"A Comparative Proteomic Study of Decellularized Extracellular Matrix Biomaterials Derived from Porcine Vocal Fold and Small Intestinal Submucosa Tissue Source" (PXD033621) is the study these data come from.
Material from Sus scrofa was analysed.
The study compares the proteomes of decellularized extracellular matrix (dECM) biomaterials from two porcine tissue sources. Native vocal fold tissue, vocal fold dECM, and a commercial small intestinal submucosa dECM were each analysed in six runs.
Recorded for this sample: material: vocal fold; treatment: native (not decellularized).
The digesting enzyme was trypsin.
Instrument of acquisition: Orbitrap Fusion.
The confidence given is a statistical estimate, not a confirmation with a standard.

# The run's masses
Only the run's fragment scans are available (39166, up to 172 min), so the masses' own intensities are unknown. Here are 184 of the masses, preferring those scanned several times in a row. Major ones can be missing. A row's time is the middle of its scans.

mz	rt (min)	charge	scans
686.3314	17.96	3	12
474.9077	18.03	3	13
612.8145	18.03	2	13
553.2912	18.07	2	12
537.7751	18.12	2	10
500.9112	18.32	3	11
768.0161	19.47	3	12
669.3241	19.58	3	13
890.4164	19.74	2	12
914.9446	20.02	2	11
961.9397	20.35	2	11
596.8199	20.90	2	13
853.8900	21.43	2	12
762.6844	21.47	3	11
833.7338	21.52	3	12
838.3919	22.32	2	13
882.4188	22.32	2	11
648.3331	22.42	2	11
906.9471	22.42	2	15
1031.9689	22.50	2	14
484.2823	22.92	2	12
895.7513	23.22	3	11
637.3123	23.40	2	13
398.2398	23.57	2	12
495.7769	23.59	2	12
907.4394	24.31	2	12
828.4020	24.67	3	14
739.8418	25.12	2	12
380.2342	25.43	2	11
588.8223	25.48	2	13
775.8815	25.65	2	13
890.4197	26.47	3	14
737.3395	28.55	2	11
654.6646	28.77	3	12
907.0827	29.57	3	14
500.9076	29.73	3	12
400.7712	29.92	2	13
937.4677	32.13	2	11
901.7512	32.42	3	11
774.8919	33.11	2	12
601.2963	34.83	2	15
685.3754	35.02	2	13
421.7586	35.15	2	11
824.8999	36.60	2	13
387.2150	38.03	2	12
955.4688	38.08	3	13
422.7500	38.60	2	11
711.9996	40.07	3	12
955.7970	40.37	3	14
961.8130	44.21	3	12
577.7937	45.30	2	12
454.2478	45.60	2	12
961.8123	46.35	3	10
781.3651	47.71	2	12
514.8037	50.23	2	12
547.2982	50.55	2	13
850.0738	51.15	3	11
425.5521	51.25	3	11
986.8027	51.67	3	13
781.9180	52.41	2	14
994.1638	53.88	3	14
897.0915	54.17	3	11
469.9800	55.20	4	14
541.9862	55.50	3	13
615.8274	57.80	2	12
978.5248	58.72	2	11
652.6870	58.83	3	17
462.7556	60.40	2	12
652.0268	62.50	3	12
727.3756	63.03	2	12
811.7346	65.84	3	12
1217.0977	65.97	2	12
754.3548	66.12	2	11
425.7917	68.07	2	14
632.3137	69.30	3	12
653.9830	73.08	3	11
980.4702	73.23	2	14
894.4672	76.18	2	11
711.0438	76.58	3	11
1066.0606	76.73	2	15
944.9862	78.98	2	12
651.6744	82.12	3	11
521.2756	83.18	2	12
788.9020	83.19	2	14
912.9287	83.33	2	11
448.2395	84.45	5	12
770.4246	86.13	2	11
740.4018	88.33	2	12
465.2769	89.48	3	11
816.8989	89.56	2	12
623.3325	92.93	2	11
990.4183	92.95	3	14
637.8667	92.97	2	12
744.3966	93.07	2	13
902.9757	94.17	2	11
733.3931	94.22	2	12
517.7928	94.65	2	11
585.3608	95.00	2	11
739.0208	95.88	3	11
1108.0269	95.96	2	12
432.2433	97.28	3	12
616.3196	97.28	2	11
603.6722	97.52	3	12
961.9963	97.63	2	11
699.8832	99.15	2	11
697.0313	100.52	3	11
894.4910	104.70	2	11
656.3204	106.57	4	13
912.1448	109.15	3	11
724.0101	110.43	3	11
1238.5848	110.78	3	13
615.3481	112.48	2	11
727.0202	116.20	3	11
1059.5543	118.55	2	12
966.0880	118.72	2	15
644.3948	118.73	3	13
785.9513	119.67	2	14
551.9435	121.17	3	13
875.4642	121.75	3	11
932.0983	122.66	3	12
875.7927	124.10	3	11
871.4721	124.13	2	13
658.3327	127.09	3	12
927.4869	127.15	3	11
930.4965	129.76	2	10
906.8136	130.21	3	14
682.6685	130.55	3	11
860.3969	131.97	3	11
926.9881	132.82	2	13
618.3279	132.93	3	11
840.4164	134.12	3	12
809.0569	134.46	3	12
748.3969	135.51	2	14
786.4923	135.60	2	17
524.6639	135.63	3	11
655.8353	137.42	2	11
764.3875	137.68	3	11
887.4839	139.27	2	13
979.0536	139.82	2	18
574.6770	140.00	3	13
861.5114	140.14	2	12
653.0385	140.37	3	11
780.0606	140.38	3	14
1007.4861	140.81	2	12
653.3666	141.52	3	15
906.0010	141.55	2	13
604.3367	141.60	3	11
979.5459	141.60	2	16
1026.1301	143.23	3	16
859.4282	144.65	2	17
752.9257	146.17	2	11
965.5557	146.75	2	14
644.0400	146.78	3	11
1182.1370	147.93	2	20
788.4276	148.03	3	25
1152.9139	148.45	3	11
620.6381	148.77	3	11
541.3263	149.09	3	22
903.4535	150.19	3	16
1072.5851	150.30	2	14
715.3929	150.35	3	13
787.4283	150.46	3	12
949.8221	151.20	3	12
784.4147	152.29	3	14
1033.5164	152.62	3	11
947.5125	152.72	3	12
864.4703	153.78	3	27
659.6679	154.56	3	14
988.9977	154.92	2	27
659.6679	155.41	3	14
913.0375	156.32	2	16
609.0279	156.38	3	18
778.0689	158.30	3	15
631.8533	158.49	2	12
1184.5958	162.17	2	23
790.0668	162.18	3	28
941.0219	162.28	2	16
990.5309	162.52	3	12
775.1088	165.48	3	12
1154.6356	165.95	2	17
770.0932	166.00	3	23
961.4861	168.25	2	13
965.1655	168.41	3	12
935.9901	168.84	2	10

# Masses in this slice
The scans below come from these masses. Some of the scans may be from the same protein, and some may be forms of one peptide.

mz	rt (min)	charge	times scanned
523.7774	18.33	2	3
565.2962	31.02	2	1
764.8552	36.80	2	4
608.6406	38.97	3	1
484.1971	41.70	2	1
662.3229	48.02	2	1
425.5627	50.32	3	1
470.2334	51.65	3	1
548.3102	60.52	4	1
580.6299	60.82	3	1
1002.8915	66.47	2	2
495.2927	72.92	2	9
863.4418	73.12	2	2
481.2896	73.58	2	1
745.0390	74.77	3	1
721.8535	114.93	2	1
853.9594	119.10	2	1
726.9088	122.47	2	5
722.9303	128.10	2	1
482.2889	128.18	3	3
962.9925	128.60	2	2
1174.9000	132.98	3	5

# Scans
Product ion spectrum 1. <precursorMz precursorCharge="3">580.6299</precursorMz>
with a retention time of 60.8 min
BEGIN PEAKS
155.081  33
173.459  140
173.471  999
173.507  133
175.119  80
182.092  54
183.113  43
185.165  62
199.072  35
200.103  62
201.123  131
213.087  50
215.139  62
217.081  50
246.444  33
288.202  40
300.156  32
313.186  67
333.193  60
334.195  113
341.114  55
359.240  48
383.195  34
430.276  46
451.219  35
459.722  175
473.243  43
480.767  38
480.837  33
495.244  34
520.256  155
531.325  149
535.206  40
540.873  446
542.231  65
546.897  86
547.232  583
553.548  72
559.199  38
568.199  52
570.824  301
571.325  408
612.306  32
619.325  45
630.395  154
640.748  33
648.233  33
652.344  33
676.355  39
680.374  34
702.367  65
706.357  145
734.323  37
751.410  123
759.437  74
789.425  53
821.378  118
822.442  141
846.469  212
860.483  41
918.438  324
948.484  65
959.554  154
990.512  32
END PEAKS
Fragment assignments:
| m/z | ion |
|---|---|
| 175.12 | y1 |
| 288.20 | y2 |
| 359.24 | y3 |
| 520.26 | y4 |
| 619.33 | y5 |
| 706.36 | y6 |
| 821.38 | y7 |
| 918.44 | y8 |
| 459.72 | y8++ |
| 495.24 | y9++ |
| 680.37 | b6 |
| 751.41 | b7 |
| 822.44 | b8 |
| 313.19 | int. LQA |
Interpretation: TSLHLQAAPDSVC[Carboxymethyl]ALR (99%)
Source protein: Ovostatin homolog 2-like (A0A4X1U9X1)

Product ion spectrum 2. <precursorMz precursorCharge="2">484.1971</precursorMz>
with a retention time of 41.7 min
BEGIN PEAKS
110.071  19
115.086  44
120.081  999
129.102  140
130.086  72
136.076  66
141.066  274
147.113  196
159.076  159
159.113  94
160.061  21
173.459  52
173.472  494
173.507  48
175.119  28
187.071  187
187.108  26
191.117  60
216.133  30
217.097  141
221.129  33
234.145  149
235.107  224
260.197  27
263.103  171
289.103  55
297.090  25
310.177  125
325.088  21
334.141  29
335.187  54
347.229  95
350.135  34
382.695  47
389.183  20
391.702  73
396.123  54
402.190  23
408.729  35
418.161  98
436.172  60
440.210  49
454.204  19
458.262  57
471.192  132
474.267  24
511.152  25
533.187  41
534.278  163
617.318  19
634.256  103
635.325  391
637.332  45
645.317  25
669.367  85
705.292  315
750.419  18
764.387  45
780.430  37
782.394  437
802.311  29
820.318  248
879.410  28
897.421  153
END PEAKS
Fragment assignments:
| m/z | ion |
|---|---|
| 147.11 | y1 |
| 310.18 | y2 |
| 471.19 | y3 |
| 634.26 | y4 |
| 705.29 | y5 |
| 820.32 | y6 |
| 263.10 | b2 |
| 334.14 | b3 |
| 129.10 | y1-H2O |
| 130.09 | y1-NH3 |
| 802.31 | y6-H2O |
| 235.11 | a2 |
| 350.14 | int. DAY |
| 396.12 | int. AYC[Carboxymethyl] |
| 511.15 | int. DAYC[Carboxymethyl] |
| 120.08 | immonium F |
| 136.08 | immonium Y |
Interpretation: FDAYC[Carboxymethyl]YK (99%)
Source protein: Versican core protein (VCAN, F1REZ2)

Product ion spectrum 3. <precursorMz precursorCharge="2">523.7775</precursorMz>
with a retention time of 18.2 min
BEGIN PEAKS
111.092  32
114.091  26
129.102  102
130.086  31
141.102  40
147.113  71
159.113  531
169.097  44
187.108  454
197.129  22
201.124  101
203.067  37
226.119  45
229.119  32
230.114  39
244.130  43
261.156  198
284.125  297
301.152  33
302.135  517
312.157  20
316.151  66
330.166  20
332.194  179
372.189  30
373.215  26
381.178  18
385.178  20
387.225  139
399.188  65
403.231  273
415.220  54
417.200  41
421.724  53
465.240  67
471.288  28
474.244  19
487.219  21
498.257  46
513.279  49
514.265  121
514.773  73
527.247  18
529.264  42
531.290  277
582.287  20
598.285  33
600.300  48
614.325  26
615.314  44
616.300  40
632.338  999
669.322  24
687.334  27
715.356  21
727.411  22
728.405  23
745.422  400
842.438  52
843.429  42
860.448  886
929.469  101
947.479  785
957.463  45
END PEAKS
Fragment assignments:
| m/z | ion |
|---|---|
| 147.11 | y1 |
| 261.16 | y2 |
| 332.19 | y3 |
| 403.23 | y4 |
| 531.29 | y5 |
| 632.34 | y6 |
| 745.42 | y7 |
| 373.22 | y7++ |
| 860.45 | y8 |
| 947.48 | y9 |
| 474.24 | y9++ |
| 187.11 | b2 |
| 302.14 | b3 |
| 415.22 | b4 |
| 129.10 | y1-H2O |
| 130.09 | y1-NH3 |
| 244.13 | y2-NH3 |
| 514.27 | y5-NH3 |
| 614.33 | y6-H2O |
| 615.31 | y6-NH3 |
| 727.41 | y7-H2O |
| 842.44 | y8-H2O |
| 843.43 | y8-NH3 |
| 421.72 | y8-H2O++ |
| 929.47 | y9-H2O |
| 465.24 | y9-H2O++ |
| 169.10 | b2-H2O |
| 284.13 | b3-H2O |
| 498.26 | b5-H2O |
| 159.11 | a2 |
| 387.23 | a4 |
| 514.77 | prec-H2O++ |
| 201.12 | int. DL-CO |
| 203.07 | int. SD |
| 229.12 | int. DL |
| 230.11 | int. TQ |
| 301.15 | int. TQA |
| 312.16 | int. DLT-H2O |
| 316.15 | int. SDL |
| 330.17 | int. DLT |
| 372.19 | int. TQAA |
| 417.20 | int. SDLT |
Interpretation: VSDLTQAANK (99%)
Source protein: Desmin (DES, P02540)

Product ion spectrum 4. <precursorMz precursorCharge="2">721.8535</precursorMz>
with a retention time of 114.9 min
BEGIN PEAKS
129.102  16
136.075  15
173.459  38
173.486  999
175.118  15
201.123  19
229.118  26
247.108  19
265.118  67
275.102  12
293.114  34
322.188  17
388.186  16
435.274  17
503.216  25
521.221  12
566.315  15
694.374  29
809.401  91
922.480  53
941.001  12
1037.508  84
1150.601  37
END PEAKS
Fragment assignments:
| m/z | ion |
|---|---|
| 175.12 | y1 |
| 322.19 | y2 |
| 435.27 | y3 |
| 566.32 | y4 |
| 694.37 | y5 |
| 809.40 | y6 |
| 922.48 | y7 |
| 1037.51 | y8 |
| 1150.60 | y9 |
| 293.11 | b2 |
| 521.22 | b4 |
| 275.10 | b2-H2O |
| 388.19 | b3-H2O |
| 503.22 | b4-H2O |
| 265.12 | a2 |
| 136.08 | immonium Y |
Interpretation: EYLDIDQMIFR (99%)
Source protein: Amine oxidase (A0A480TF39)

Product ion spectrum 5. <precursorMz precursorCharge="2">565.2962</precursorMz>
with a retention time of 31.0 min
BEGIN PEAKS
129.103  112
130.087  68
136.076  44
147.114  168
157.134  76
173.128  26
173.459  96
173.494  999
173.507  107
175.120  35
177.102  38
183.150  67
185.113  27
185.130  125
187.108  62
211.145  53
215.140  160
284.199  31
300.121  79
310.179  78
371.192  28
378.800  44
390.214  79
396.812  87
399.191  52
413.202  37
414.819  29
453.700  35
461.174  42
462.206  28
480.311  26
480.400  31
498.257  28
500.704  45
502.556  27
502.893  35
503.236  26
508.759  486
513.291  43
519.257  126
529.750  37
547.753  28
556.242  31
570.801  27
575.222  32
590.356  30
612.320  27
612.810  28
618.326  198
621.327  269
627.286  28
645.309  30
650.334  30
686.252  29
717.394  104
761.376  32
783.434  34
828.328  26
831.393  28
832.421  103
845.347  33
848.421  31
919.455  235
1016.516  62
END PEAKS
Fragment assignments:
| m/z | ion |
|---|---|
| 175.12 | y1 |
| 390.21 | y4 |
| 519.26 | y5 |
| 618.33 | y6 |
| 717.39 | y7 |
| 832.42 | y8 |
| 919.46 | y9 |
| 1016.52 | y10 |
| 508.76 | y10++ |
| 211.15 | b2 |
| 413.20 | b4 |
| 183.15 | a2 |
| 300.12 | int. PSD |
| 399.19 | int. PSDV |
| 498.26 | int. PSDVV |
Interpretation: LPSDVVEGSAR (99%)
Source protein: PZP alpha-2-macroglobulin like (PZP, A0A8D0PV72)

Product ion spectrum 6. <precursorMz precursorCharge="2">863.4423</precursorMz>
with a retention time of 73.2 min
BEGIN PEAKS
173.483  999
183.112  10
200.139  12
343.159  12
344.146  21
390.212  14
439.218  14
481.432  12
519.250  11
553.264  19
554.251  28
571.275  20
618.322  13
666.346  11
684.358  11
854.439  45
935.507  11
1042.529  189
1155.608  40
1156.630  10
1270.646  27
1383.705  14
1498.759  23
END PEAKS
Fragment assignments:
| m/z | ion |
|---|---|
| 390.21 | y4 |
| 519.25 | y5 |
| 618.32 | y6 |
| 1042.53 | y10 |
| 1155.61 | y11 |
| 1270.65 | y12 |
| 1383.71 | y13 |
| 1498.76 | y14 |
| 343.16 | b3 |
| 571.28 | b5 |
| 684.36 | b6 |
| 439.22 | b4-NH3 |
| 553.26 | b5-H2O |
| 554.25 | b5-NH3 |
| 666.35 | b6-H2O |
| 200.14 | a2 |
| 854.44 | prec-H2O++ |
| 344.15 | int. DLD |
Interpretation: QVDLDLPNNVVEGSAR (99%)
Source protein: Ovostatin homolog 2-like (A0A4X1U9X1)

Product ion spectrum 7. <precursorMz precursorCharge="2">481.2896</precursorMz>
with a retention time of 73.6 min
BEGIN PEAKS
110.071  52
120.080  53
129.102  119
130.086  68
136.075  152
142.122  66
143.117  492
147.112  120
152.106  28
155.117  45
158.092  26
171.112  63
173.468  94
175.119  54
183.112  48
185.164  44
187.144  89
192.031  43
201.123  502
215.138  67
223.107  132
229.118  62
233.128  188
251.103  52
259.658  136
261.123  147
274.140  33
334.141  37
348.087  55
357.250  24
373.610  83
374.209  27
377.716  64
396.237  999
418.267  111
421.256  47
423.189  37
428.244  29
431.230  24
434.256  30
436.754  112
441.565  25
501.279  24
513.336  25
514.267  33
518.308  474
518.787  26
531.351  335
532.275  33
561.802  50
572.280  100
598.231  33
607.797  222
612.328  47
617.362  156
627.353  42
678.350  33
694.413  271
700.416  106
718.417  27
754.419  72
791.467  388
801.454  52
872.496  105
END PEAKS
Fragment assignments:
| m/z | ion |
|---|---|
| 147.11 | y1 |
| 418.27 | y4 |
| 531.35 | y5 |
| 694.41 | y6 |
| 791.47 | y7 |
| 396.24 | y7++ |
| 171.11 | b2 |
| 431.23 | b4 |
| 129.10 | y1-H2O |
| 130.09 | y1-NH3 |
| 201.12 | y4-NH3++ |
| 513.34 | y5-H2O |
| 143.12 | a2 |
| 187.14 | int. TL-CO |
| 215.14 | int. TL |
| 233.13 | int. PY-CO |
| 261.12 | int. PY |
| 374.21 | int. IPY |
| 532.28 | int. PYLGT |
| 136.08 | immonium Y |
Interpretation: GIPYLGTLK (99%)
Source protein: Ovostatin homolog 2-like (A0A4X1U9X1)

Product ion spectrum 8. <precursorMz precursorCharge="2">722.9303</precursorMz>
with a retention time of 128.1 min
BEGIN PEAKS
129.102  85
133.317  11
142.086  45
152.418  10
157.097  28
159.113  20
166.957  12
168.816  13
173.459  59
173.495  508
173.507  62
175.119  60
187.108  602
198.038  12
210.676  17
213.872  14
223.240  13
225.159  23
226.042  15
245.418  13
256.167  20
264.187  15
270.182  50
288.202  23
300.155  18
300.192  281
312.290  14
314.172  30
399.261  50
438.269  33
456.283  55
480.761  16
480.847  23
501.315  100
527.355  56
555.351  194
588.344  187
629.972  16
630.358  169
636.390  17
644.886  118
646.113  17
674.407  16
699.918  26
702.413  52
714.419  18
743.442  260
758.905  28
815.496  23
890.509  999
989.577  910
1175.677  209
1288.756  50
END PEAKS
Fragment assignments:
| m/z | ion |
|---|---|
| 175.12 | y1 |
| 288.20 | y2 |
| 501.32 | y4 |
| 630.36 | y5 |
| 743.44 | y6 |
| 890.51 | y7 |
| 989.58 | y8 |
| 1175.68 | y9 |
| 588.34 | y9++ |
| 1288.76 | y10 |
| 644.89 | y10++ |
| 157.10 | b2 |
| 270.18 | b3 |
| 456.28 | b4 |
| 555.35 | b5 |
| 702.41 | b6 |
| 815.50 | b7 |
| 438.27 | b4-H2O |
| 129.10 | a2 |
| 527.36 | a5 |
| 714.42 | prec-NH3++ |
| 300.19 | int. LK[Carboxymethyl] |
| 399.26 | int. VLK[Carboxymethyl] |
Interpretation: GVLK[Carboxymethyl]VFLENVIR (75%)
Source protein: Histone H4 (P62802), if the peptide is right

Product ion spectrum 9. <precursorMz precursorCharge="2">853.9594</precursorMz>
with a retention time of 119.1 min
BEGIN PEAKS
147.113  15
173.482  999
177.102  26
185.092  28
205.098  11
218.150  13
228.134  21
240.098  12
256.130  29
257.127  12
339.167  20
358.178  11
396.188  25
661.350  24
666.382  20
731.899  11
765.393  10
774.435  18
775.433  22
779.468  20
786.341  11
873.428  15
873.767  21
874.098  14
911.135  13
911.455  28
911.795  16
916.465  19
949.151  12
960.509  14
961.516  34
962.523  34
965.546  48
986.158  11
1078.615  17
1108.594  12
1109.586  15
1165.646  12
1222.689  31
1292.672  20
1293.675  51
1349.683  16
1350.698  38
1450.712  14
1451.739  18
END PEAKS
Fragment assignments:
| m/z | ion |
|---|---|
| 147.11 | y1 |
| 666.38 | y6 |
| 779.47 | y7 |
| 965.55 | y8 |
| 1078.62 | y9 |
| 1165.65 | y10 |
| 1222.69 | y11 |
| 228.13 | b2 |
| 339.17 | b3-NH3 |
Interpretation: LNQEGSIWLSALTFK (90%)
Source protein: Ovostatin homolog 2-like (A0A4X1U9X1)

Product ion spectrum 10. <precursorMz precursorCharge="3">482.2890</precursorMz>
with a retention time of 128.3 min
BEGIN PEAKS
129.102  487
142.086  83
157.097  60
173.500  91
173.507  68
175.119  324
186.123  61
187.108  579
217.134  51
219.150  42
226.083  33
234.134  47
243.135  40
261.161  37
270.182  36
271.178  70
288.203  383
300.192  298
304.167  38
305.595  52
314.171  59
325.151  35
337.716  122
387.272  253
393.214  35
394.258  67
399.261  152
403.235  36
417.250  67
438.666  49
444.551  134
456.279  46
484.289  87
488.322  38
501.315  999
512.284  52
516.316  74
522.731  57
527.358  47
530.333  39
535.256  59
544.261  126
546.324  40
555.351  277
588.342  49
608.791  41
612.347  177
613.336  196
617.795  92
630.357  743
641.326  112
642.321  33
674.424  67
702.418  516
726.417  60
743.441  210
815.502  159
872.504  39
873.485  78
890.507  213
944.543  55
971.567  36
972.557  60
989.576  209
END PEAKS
Fragment assignments:
| m/z | ion |
|---|---|
| 175.12 | y1 |
| 288.20 | y2 |
| 387.27 | y3 |
| 501.32 | y4 |
| 630.36 | y5 |
| 743.44 | y6 |
| 890.51 | y7 |
| 989.58 | y8 |
| 588.34 | y9++ |
| 157.10 | b2 |
| 270.18 | b3 |
| 456.28 | b4 |
| 555.35 | b5 |
| 702.42 | b6 |
| 815.50 | b7 |
| 944.54 | b8 |
| 271.18 | y2-NH3 |
| 484.29 | y4-NH3 |
| 612.35 | y5-H2O |
| 613.34 | y5-NH3 |
| 726.42 | y6-NH3 |
| 872.50 | y7-H2O |
| 873.49 | y7-NH3 |
| 971.57 | y8-H2O |
| 972.56 | y8-NH3 |
| 129.10 | a2 |
| 527.36 | a5 |
| 674.42 | a6 |
| 243.14 | int. LE |
| 261.16 | int. FL |
| 300.19 | int. LK[Carboxymethyl] |
| 399.26 | int. VLK[Carboxymethyl] |
Interpretation: GVLK[Carboxymethyl]VFLENVIR (75%)
Source protein: Histone H4 (P62802), if the peptide is right

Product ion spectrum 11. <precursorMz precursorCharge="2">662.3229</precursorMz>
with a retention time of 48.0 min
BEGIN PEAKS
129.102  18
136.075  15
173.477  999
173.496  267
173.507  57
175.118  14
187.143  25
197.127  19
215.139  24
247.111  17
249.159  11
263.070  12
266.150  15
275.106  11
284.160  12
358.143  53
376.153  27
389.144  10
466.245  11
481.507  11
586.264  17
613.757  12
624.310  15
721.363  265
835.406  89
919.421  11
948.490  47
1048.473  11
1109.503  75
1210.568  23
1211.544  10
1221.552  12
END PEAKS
Fragment assignments:
| m/z | ion |
|---|---|
| 175.12 | y1 |
| 466.25 | y3 |
| 624.31 | y5 |
| 721.36 | y6 |
| 835.41 | y7 |
| 948.49 | y8 |
| 1109.50 | y9 |
| 215.14 | b2 |
| 376.15 | b3 |
| 197.13 | b2-H2O |
| 358.14 | b3-H2O |
| 187.14 | a2 |
| 136.08 | immonium Y |
Interpretation: ITC[Carboxymethyl]LNPSAYQR (99%)
Source protein: Versican core protein (VCAN, F1REZ2)

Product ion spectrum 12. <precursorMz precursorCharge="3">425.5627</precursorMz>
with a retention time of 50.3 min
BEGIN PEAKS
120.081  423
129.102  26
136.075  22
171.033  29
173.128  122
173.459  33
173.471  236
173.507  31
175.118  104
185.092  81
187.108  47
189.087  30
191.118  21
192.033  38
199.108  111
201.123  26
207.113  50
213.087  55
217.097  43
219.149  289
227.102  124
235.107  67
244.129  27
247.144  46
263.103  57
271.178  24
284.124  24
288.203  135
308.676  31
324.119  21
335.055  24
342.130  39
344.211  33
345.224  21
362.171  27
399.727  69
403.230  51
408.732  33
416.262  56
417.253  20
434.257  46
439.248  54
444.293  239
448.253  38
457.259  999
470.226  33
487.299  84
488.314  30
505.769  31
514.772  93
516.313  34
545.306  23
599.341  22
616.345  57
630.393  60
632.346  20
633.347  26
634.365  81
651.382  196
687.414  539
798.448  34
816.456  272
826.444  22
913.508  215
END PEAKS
Fragment assignments: none
Interpretation: unidentified

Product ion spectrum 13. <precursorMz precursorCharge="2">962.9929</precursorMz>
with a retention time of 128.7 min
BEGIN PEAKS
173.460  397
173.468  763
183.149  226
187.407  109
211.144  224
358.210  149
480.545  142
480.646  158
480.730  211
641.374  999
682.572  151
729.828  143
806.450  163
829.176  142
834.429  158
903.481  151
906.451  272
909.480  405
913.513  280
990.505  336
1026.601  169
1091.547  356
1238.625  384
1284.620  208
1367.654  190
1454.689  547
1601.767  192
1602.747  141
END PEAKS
Fragment assignments:
| m/z | ion |
|---|---|
| 641.37 | y6 |
| 903.48 | y8 |
| 990.51 | y9 |
| 1091.55 | y10 |
| 1238.63 | y11 |
| 1367.65 | y12 |
| 1454.69 | y13 |
| 1601.77 | y14 |
| 906.45 | y16++ |
| 211.14 | b2 |
| 834.43 | b7 |
| 1284.62 | b11 |
| 183.15 | a2 |
| 806.45 | a7 |
| 358.21 | int. PLF |
Interpretation: LPLFSEFTSFDPQGALR (99%)
Source protein: SLA class II histocompatibility antigen, DQ haplotype C alpha chain (P15980)

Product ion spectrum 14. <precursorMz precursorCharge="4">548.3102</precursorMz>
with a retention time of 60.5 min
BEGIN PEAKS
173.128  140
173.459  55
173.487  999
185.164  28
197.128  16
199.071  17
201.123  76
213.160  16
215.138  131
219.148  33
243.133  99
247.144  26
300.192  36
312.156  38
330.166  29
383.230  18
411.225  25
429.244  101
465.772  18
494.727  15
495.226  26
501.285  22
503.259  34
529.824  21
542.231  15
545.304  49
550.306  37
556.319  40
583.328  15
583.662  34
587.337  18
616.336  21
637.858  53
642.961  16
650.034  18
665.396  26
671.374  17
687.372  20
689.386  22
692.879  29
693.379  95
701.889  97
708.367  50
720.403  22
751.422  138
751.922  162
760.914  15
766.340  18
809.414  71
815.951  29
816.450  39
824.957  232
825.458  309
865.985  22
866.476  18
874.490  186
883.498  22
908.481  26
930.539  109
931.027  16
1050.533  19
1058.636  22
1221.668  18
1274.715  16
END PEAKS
Fragment assignments:
| m/z | ion |
|---|---|
| 429.24 | y4 |
| 720.40 | y6 |
| 930.54 | y8 |
| 465.77 | y8++ |
| 1058.64 | y9 |
| 529.82 | y9++ |
| 587.34 | y10++ |
| 1274.72 | y11 |
| 637.86 | y11++ |
| 701.89 | y12++ |
| 751.42 | y13++ |
| 501.29 | y13+++ |
| 824.96 | y14++ |
| 550.31 | y14+++ |
| 874.49 | y15++ |
| 583.33 | y15+++ |
| 931.03 | y16++ |
| 650.03 | y17+++ |
| 243.13 | b2 |
| 330.17 | b3 |
| 689.39 | b6 |
| 692.88 | y12-H2O++ |
| 693.38 | y12-NH3++ |
| 815.95 | y14-H2O++ |
| 865.99 | y15-NH3++ |
| 312.16 | b3-H2O |
| 671.37 | b6-H2O |
| 215.14 | a2 |
| 173.13 | int. SL-CO |
| 185.16 | int. LV-CO |
| 201.12 | int. SL |
| 213.16 | int. LV |
| 219.15 | int. VF-CO |
| 247.14 | int. VF |
| 300.19 | int. SLV |
| 751.92 | y13++ isotope |
| 816.45 | y14-H2O++ isotope |
| 825.46 | y14++ isotope |
Interpretation: IESLVFVQTDKPIYKPGQK (99%)
Source protein: PZP alpha-2-macroglobulin like (PZP, A0A8D0PV72)

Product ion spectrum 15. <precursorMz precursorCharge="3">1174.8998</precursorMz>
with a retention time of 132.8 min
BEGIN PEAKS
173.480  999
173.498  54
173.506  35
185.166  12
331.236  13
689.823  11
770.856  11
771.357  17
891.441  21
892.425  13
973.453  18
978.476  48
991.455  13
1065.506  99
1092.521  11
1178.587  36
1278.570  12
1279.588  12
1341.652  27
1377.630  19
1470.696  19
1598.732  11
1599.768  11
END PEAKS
Fragment assignments:
| m/z | ion |
|---|---|
| 331.24 | y3 |
| 891.44 | y8 |
| 978.48 | y9 |
| 1065.51 | y10 |
| 1178.59 | y11 |
| 1341.65 | y12 |
| 1470.70 | y13 |
| 1598.73 | y14 |
| 991.46 | b10 |
| 1092.52 | b11 |
| 1278.57 | b13 |
| 1377.63 | b14 |
| 973.45 | b10-H2O |
| 185.17 | a2 |
Interpretation: VISDTSDSSVTADVYLASLQEYISSDDTTQAIK (90%)
Source protein: Uncharacterized protein (A0A8D1ZKP1)

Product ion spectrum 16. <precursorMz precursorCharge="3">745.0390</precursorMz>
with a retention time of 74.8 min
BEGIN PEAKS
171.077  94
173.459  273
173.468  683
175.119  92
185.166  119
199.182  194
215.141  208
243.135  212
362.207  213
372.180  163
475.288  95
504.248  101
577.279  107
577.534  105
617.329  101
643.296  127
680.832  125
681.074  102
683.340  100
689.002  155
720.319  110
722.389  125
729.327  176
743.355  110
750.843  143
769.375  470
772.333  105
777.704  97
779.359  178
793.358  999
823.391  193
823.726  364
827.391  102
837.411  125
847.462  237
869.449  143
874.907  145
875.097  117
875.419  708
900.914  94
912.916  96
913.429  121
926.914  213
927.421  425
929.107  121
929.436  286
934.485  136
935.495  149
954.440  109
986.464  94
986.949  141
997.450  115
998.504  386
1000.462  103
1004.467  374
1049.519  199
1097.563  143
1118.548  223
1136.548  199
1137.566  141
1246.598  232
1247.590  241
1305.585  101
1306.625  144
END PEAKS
Fragment assignments:
| m/z | ion |
|---|---|
| 362.21 | y4 |
| 475.29 | y5 |
| 847.46 | y9 |
| 934.49 | y10 |
| 1049.52 | y11 |
| 1136.55 | y12 |
| 722.39 | b7 |
| 869.45 | b8 |
| 998.50 | b9 |
| 1097.56 | b10 |
| 823.39 | b16++ |
| 1118.55 | y12-H2O |
| 199.18 | a2 |
| 935.50 | y10 isotope |
Interpretation: LLEASHAFEVSDSN[Deamidated]GSLIASGK (80%)
Source protein: Fatty acid synthase (A0A4X1U8L3), if the peptide is right

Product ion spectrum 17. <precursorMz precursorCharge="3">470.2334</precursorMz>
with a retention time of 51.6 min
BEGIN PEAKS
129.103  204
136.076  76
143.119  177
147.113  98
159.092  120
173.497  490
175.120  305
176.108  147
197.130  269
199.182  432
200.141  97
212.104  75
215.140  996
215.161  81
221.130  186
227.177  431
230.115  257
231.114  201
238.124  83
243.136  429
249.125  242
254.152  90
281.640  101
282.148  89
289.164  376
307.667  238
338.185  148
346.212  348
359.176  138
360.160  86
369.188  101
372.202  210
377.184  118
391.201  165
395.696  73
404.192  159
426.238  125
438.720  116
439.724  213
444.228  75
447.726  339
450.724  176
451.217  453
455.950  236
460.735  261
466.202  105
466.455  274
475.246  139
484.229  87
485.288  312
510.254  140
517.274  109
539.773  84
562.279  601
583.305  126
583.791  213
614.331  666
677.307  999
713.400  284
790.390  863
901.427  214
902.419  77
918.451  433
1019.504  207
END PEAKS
Fragment assignments:
| m/z | ion |
|---|---|
| 175.12 | y1 |
| 338.19 | y2 |
| 475.25 | y3 |
| 238.12 | y3++ |
| 562.28 | y4 |
| 281.64 | y4++ |
| 677.31 | y5 |
| 790.39 | y6 |
| 395.70 | y6++ |
| 918.45 | y7 |
| 1019.50 | y8 |
| 510.25 | y8++ |
| 583.79 | y9++ |
| 243.14 | b2 |
| 901.43 | y7-NH3 |
| 450.72 | y7-H2O++ |
| 451.22 | y7-NH3++ |
| 215.14 | a2 |
| 212.10 | int. TQ-H2O |
| 221.13 | int. FT-CO |
| 230.12 | int. TQ |
| 231.11 | int. FT-H2O |
| 249.13 | int. FT |
| 359.18 | int. FTQ-H2O |
| 377.18 | int. FTQ |
| 136.08 | immonium Y |
Interpretation: LEFTQIDSHYR (99%)
Source protein: PZP alpha-2-macroglobulin like (PZP, A0A8D0PV72)

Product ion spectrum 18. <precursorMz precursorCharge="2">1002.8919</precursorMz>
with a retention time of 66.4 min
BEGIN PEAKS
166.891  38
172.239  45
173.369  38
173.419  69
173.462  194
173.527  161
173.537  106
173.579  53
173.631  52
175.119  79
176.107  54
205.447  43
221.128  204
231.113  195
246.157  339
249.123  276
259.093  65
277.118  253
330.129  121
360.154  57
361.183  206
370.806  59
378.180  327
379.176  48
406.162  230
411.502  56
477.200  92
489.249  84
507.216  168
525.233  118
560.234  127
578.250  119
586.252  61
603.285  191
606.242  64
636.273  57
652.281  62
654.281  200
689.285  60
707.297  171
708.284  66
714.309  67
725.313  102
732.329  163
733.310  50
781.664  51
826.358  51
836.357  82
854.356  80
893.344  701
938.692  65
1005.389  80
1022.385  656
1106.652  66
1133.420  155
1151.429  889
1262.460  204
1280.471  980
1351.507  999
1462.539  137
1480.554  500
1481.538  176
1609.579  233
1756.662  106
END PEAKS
Fragment assignments:
| m/z | ion |
|---|---|
| 175.12 | y1 |
| 246.16 | y2 |
| 361.18 | y3 |
| 603.29 | y5 |
| 732.33 | y6 |
| 893.34 | y7 |
| 1022.39 | y8 |
| 1151.43 | y9 |
| 1280.47 | y10 |
| 1351.51 | y11 |
| 1480.55 | y12 |
| 1609.58 | y13 |
| 1756.66 | y14 |
| 249.12 | b2 |
| 525.23 | b4 |
| 654.28 | b5 |
| 725.31 | b6 |
| 854.36 | b7 |
| 586.25 | y5-NH3 |
| 1133.42 | y9-H2O |
| 1262.46 | y10-H2O |
| 1462.54 | y12-H2O |
| 231.11 | b2-H2O |
| 378.18 | b3-H2O |
| 636.27 | b5-H2O |
| 707.30 | b6-H2O |
| 221.13 | a2 |
| 826.36 | a7 |
| 259.09 | int. EE |
| 277.12 | int. FE |
| 330.13 | int. EEA |
| 406.16 | int. FEE |
| 477.20 | int. FEEA |
Interpretation: FTFEEAEEEC[Carboxymethyl]ENQDAR (99%)
Source protein: Versican core protein (VCAN, F1REZ2)

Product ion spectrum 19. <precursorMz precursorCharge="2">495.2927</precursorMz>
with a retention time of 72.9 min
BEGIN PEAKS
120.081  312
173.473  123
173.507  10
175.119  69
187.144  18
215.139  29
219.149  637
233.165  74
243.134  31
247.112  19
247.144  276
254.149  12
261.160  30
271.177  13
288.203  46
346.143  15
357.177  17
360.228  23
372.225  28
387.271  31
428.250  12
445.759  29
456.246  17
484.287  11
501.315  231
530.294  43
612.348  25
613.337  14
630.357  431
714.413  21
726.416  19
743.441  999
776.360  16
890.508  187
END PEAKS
Fragment assignments:
| m/z | ion |
|---|---|
| 175.12 | y1 |
| 288.20 | y2 |
| 387.27 | y3 |
| 501.32 | y4 |
| 630.36 | y5 |
| 743.44 | y6 |
| 372.23 | y6++ |
| 890.51 | y7 |
| 445.76 | y7++ |
| 247.14 | b2 |
| 360.23 | b3 |
| 271.18 | y2-NH3 |
| 484.29 | y4-NH3 |
| 612.35 | y5-H2O |
| 613.34 | y5-NH3 |
| 726.42 | y6-NH3 |
| 219.15 | a2 |
| 215.14 | int. LE-CO |
| 233.17 | int. FL-CO |
| 243.13 | int. LE |
| 261.16 | int. FL |
| 357.18 | int. LEN |
| 456.25 | int. LENV |
| 120.08 | immonium F |
Interpretation: VFLENVIR (99%)
Source protein: Histone H4 (P62802)

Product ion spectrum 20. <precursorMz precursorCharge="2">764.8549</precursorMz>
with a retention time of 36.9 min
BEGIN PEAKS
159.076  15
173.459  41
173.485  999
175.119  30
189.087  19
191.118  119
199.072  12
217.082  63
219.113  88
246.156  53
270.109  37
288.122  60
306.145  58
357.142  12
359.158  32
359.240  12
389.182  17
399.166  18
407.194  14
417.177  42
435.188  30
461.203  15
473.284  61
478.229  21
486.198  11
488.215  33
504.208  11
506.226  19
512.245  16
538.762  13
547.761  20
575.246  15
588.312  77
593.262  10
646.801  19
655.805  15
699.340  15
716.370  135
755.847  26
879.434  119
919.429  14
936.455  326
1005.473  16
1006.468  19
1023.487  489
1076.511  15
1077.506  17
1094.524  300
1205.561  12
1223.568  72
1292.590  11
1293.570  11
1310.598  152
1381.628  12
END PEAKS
Fragment assignments:
| m/z | ion |
|---|---|
| 175.12 | y1 |
| 246.16 | y2 |
| 359.24 | y3 |
| 473.28 | y4 |
| 588.31 | y5 |
| 716.37 | y6 |
| 879.43 | y7 |
| 936.46 | y8 |
| 1023.49 | y9 |
| 512.25 | y9++ |
| 1094.52 | y10 |
| 547.76 | y10++ |
| 1223.57 | y11 |
| 1310.60 | y12 |
| 655.81 | y12++ |
| 1381.63 | y13 |
| 219.11 | b2 |
| 306.15 | b3 |
| 435.19 | b4 |
| 506.23 | b5 |
| 593.26 | b6 |
| 699.34 | y6-NH3 |
| 919.43 | y8-NH3 |
| 1005.47 | y9-H2O |
| 1006.47 | y9-NH3 |
| 1076.51 | y10-H2O |
| 1077.51 | y10-NH3 |
| 538.76 | y10-H2O++ |
| 1205.56 | y11-H2O |
| 1292.59 | y12-H2O |
| 1293.57 | y12-NH3 |
| 646.80 | y12-H2O++ |
| 417.18 | b4-H2O |
| 488.22 | b5-H2O |
| 575.25 | b6-H2O |
| 191.12 | a2 |
| 407.19 | a4 |
| 478.23 | a5 |
| 755.85 | prec-H2O++ |
| 159.08 | int. AS |
| 189.09 | int. SE-CO |
| 199.07 | int. SE-H2O |
| 217.08 | int. SE |
| 270.11 | int. ASE-H2O |
| 288.12 | int. ASE |
| 359.16 | int. ASEA |
Interpretation: FASEASGYQDNIAR (99%)
Source protein: Desmin (DES, P02540)

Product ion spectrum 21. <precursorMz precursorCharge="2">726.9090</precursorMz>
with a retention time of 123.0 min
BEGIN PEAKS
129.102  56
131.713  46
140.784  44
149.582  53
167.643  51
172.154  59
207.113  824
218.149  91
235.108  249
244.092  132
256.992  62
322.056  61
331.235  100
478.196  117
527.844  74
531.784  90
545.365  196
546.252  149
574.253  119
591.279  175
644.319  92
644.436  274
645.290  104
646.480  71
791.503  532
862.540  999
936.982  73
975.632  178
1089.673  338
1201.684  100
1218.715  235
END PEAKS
Fragment assignments:
| m/z | ion |
|---|---|
| 218.15 | y2 |
| 331.24 | y3 |
| 545.37 | y5 |
| 644.44 | y6 |
| 791.50 | y7 |
| 862.54 | y8 |
| 975.63 | y9 |
| 1089.67 | y10 |
| 1218.72 | y11 |
| 235.11 | b2 |
| 478.20 | b4 |
| 591.28 | b5 |
| 129.10 | y1-H2O |
| 1201.68 | y11-NH3 |
| 574.25 | b5-NH3 |
| 645.29 | b6-NH3 |
| 207.11 | a2 |
| 244.09 | int. EN |
Interpretation: SFENLAFVTLLAK (99%)
Source protein: Ovostatin homolog 2-like (A0A4X1U9X1)

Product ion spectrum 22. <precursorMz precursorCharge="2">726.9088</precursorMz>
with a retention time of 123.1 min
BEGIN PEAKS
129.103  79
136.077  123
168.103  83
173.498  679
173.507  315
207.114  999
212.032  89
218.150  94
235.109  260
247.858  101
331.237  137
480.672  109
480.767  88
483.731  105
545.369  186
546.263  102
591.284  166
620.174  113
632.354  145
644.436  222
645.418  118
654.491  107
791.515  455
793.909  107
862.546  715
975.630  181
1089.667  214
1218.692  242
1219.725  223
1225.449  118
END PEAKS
The same precursor as scan 21 and at about the same time. Shared peaks include scan 21's y3, y5, y6, y7, y8, y9, y10 and y11.
Fragment assignments:
| m/z | ion |
|---|---|
| 218.15 | y2 |
| 331.24 | y3 |
| 545.37 | y5 |
| 644.44 | y6 |
| 791.52 | y7 |
| 862.55 | y8 |
| 975.63 | y9 |
| 1089.67 | y10 |
| 1218.69 | y11 |
| 235.11 | b2 |
| 591.28 | b5 |
| 129.10 | y1-H2O |
| 207.11 | a2 |
Interpretation: SFENLAFVTLLAK (99%)
Source protein: Ovostatin homolog 2-like (A0A4X1U9X1)

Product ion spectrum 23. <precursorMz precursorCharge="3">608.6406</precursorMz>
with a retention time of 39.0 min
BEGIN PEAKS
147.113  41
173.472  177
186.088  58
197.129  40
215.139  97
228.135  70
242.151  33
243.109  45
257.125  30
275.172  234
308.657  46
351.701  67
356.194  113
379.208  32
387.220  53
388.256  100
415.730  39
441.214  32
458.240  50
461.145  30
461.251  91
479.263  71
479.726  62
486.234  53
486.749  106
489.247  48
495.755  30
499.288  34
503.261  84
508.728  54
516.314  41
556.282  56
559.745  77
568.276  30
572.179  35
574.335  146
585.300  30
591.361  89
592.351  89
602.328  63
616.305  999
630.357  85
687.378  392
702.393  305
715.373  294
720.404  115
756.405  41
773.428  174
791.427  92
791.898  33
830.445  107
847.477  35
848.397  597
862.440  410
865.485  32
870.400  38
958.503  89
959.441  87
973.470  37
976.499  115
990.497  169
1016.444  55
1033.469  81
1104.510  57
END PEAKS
Fragment assignments:
| m/z | ion |
|---|---|
| 147.11 | y1 |
| 275.17 | y3 |
| 388.26 | y4 |
| 516.31 | y5 |
| 630.36 | y6 |
| 687.38 | y7 |
| 848.40 | y8 |
| 1033.47 | y10 |
| 1104.51 | y11 |
| 479.26 | b4 |
| 592.35 | b5 |
| 720.40 | b6 |
| 499.29 | y5-NH3 |
| 1016.44 | y10-NH3 |
| 508.73 | y10-NH3++ |
| 461.25 | b4-H2O |
| 574.34 | b5-H2O |
| 702.39 | b6-H2O |
| 351.70 | b6-H2O++ |
| 773.43 | b7-H2O |
| 387.22 | b7-H2O++ |
| 830.45 | b8-H2O |
| 415.73 | b8-H2O++ |
| 958.50 | b9-H2O |
| 215.14 | a2 |
| 186.09 | int. GQ |
| 242.15 | int. IQ |
| 243.11 | int. NQ |
| 257.13 | int. QAG |
| 379.21 | int. HIQ |
| 461.15 | int. QC[Carboxymethyl]GN |
Interpretation: EIVHIQAGQC[Carboxymethyl]GNQIGAK (50%) / EIVHLQAGQC[Carboxymethyl]GNQIGAK (50%)
I/L variants: identical fragment masses.
Source protein: Tubulin beta chain (TUBB, Q767L7) (or a close relative)
Likely co-fragmented peptide: LNQFVPEAGSR (2+), giving b2 228.14, b3 356.19, b4 503.26, b5 602.33, y6 616.31, y7 715.37, y8 862.44, y9 990.50

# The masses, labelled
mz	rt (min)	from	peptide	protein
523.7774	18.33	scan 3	VSDLTQAANK	DES
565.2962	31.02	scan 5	LPSDVVEGSAR	PZP
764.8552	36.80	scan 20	FASEASGYQDNIAR	DES
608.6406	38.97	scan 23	EIVHIQAGQC[Carboxymethyl]GNQIGAK (I or L uncertain)	TUBB (or a close relative)
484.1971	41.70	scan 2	FDAYC[Carboxymethyl]YK	VCAN
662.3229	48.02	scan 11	ITC[Carboxymethyl]LNPSAYQR	VCAN
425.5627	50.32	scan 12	unlabelled	-
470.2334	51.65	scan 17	LEFTQIDSHYR	PZP
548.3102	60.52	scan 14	IESLVFVQTDKPIYKPGQK	PZP
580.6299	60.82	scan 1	TSLHLQAAPDSVC[Carboxymethyl]ALR	Ovostatin homolog 2-like (A0A4X1U9X1)
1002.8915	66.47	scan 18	FTFEEAEEEC[Carboxymethyl]ENQDAR	VCAN
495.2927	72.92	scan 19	VFLENVIR	Histone H4 (P62802)
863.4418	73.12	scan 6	QVDLDLPNNVVEGSAR	Ovostatin homolog 2-like (A0A4X1U9X1)
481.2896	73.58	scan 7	GIPYLGTLK	Ovostatin homolog 2-like (A0A4X1U9X1)
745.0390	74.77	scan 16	LLEASHAFEVSDSN[Deamidated]GSLIASGK (uncertain)	Fatty acid synthase (A0A4X1U8L3), if the peptide is right
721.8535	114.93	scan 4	EYLDIDQMIFR	Amine oxidase (A0A480TF39)
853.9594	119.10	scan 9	LNQEGSIWLSALTFK	Ovostatin homolog 2-like (A0A4X1U9X1)
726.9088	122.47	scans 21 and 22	SFENLAFVTLLAK	Ovostatin homolog 2-like (A0A4X1U9X1)
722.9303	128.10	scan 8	GVLK[Carboxymethyl]VFLENVIR (uncertain)	Histone H4 (P62802), if the peptide is right
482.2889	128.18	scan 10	GVLK[Carboxymethyl]VFLENVIR (uncertain)	Histone H4 (P62802), if the peptide is right
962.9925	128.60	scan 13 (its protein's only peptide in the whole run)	LPLFSEFTSFDPQGALR	SLA class II histocompatibility antigen, DQ haplotype C alpha chain (P15980) (rests on one peptide)
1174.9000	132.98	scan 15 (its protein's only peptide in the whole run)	VISDTSDSSVTADVYLASLQEYISSDDTTQAIK	Uncharacterized protein (A0A8D1ZKP1) (rests on one peptide)

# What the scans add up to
- Scans 1, 6, 7, 9, 21 and 22: 5 peptides of Ovostatin homolog 2-like (A0A4X1U9X1). These scans cover residues 78-90, 342-350, 555-570, 910-925 and 1011-1025 of its 1432 residues.
- Scans 2, 11 and 18: 3 peptides of Versican core protein (VCAN, F1REZ2). These scans cover residues 336-351, 416-422 and 3410-3420 of its 3456 residues.
- Scans 3 and 20: 2 peptides of Desmin (DES, P02540). These scans cover residues 301-310 and 357-370 of its 471 residues.
- Scans 5, 14 and 17: 3 peptides of PZP alpha-2-macroglobulin like (PZP, A0A8D0PV72). These scans cover residues 158-176, 384-394 and 986-996 of its 1526 residues.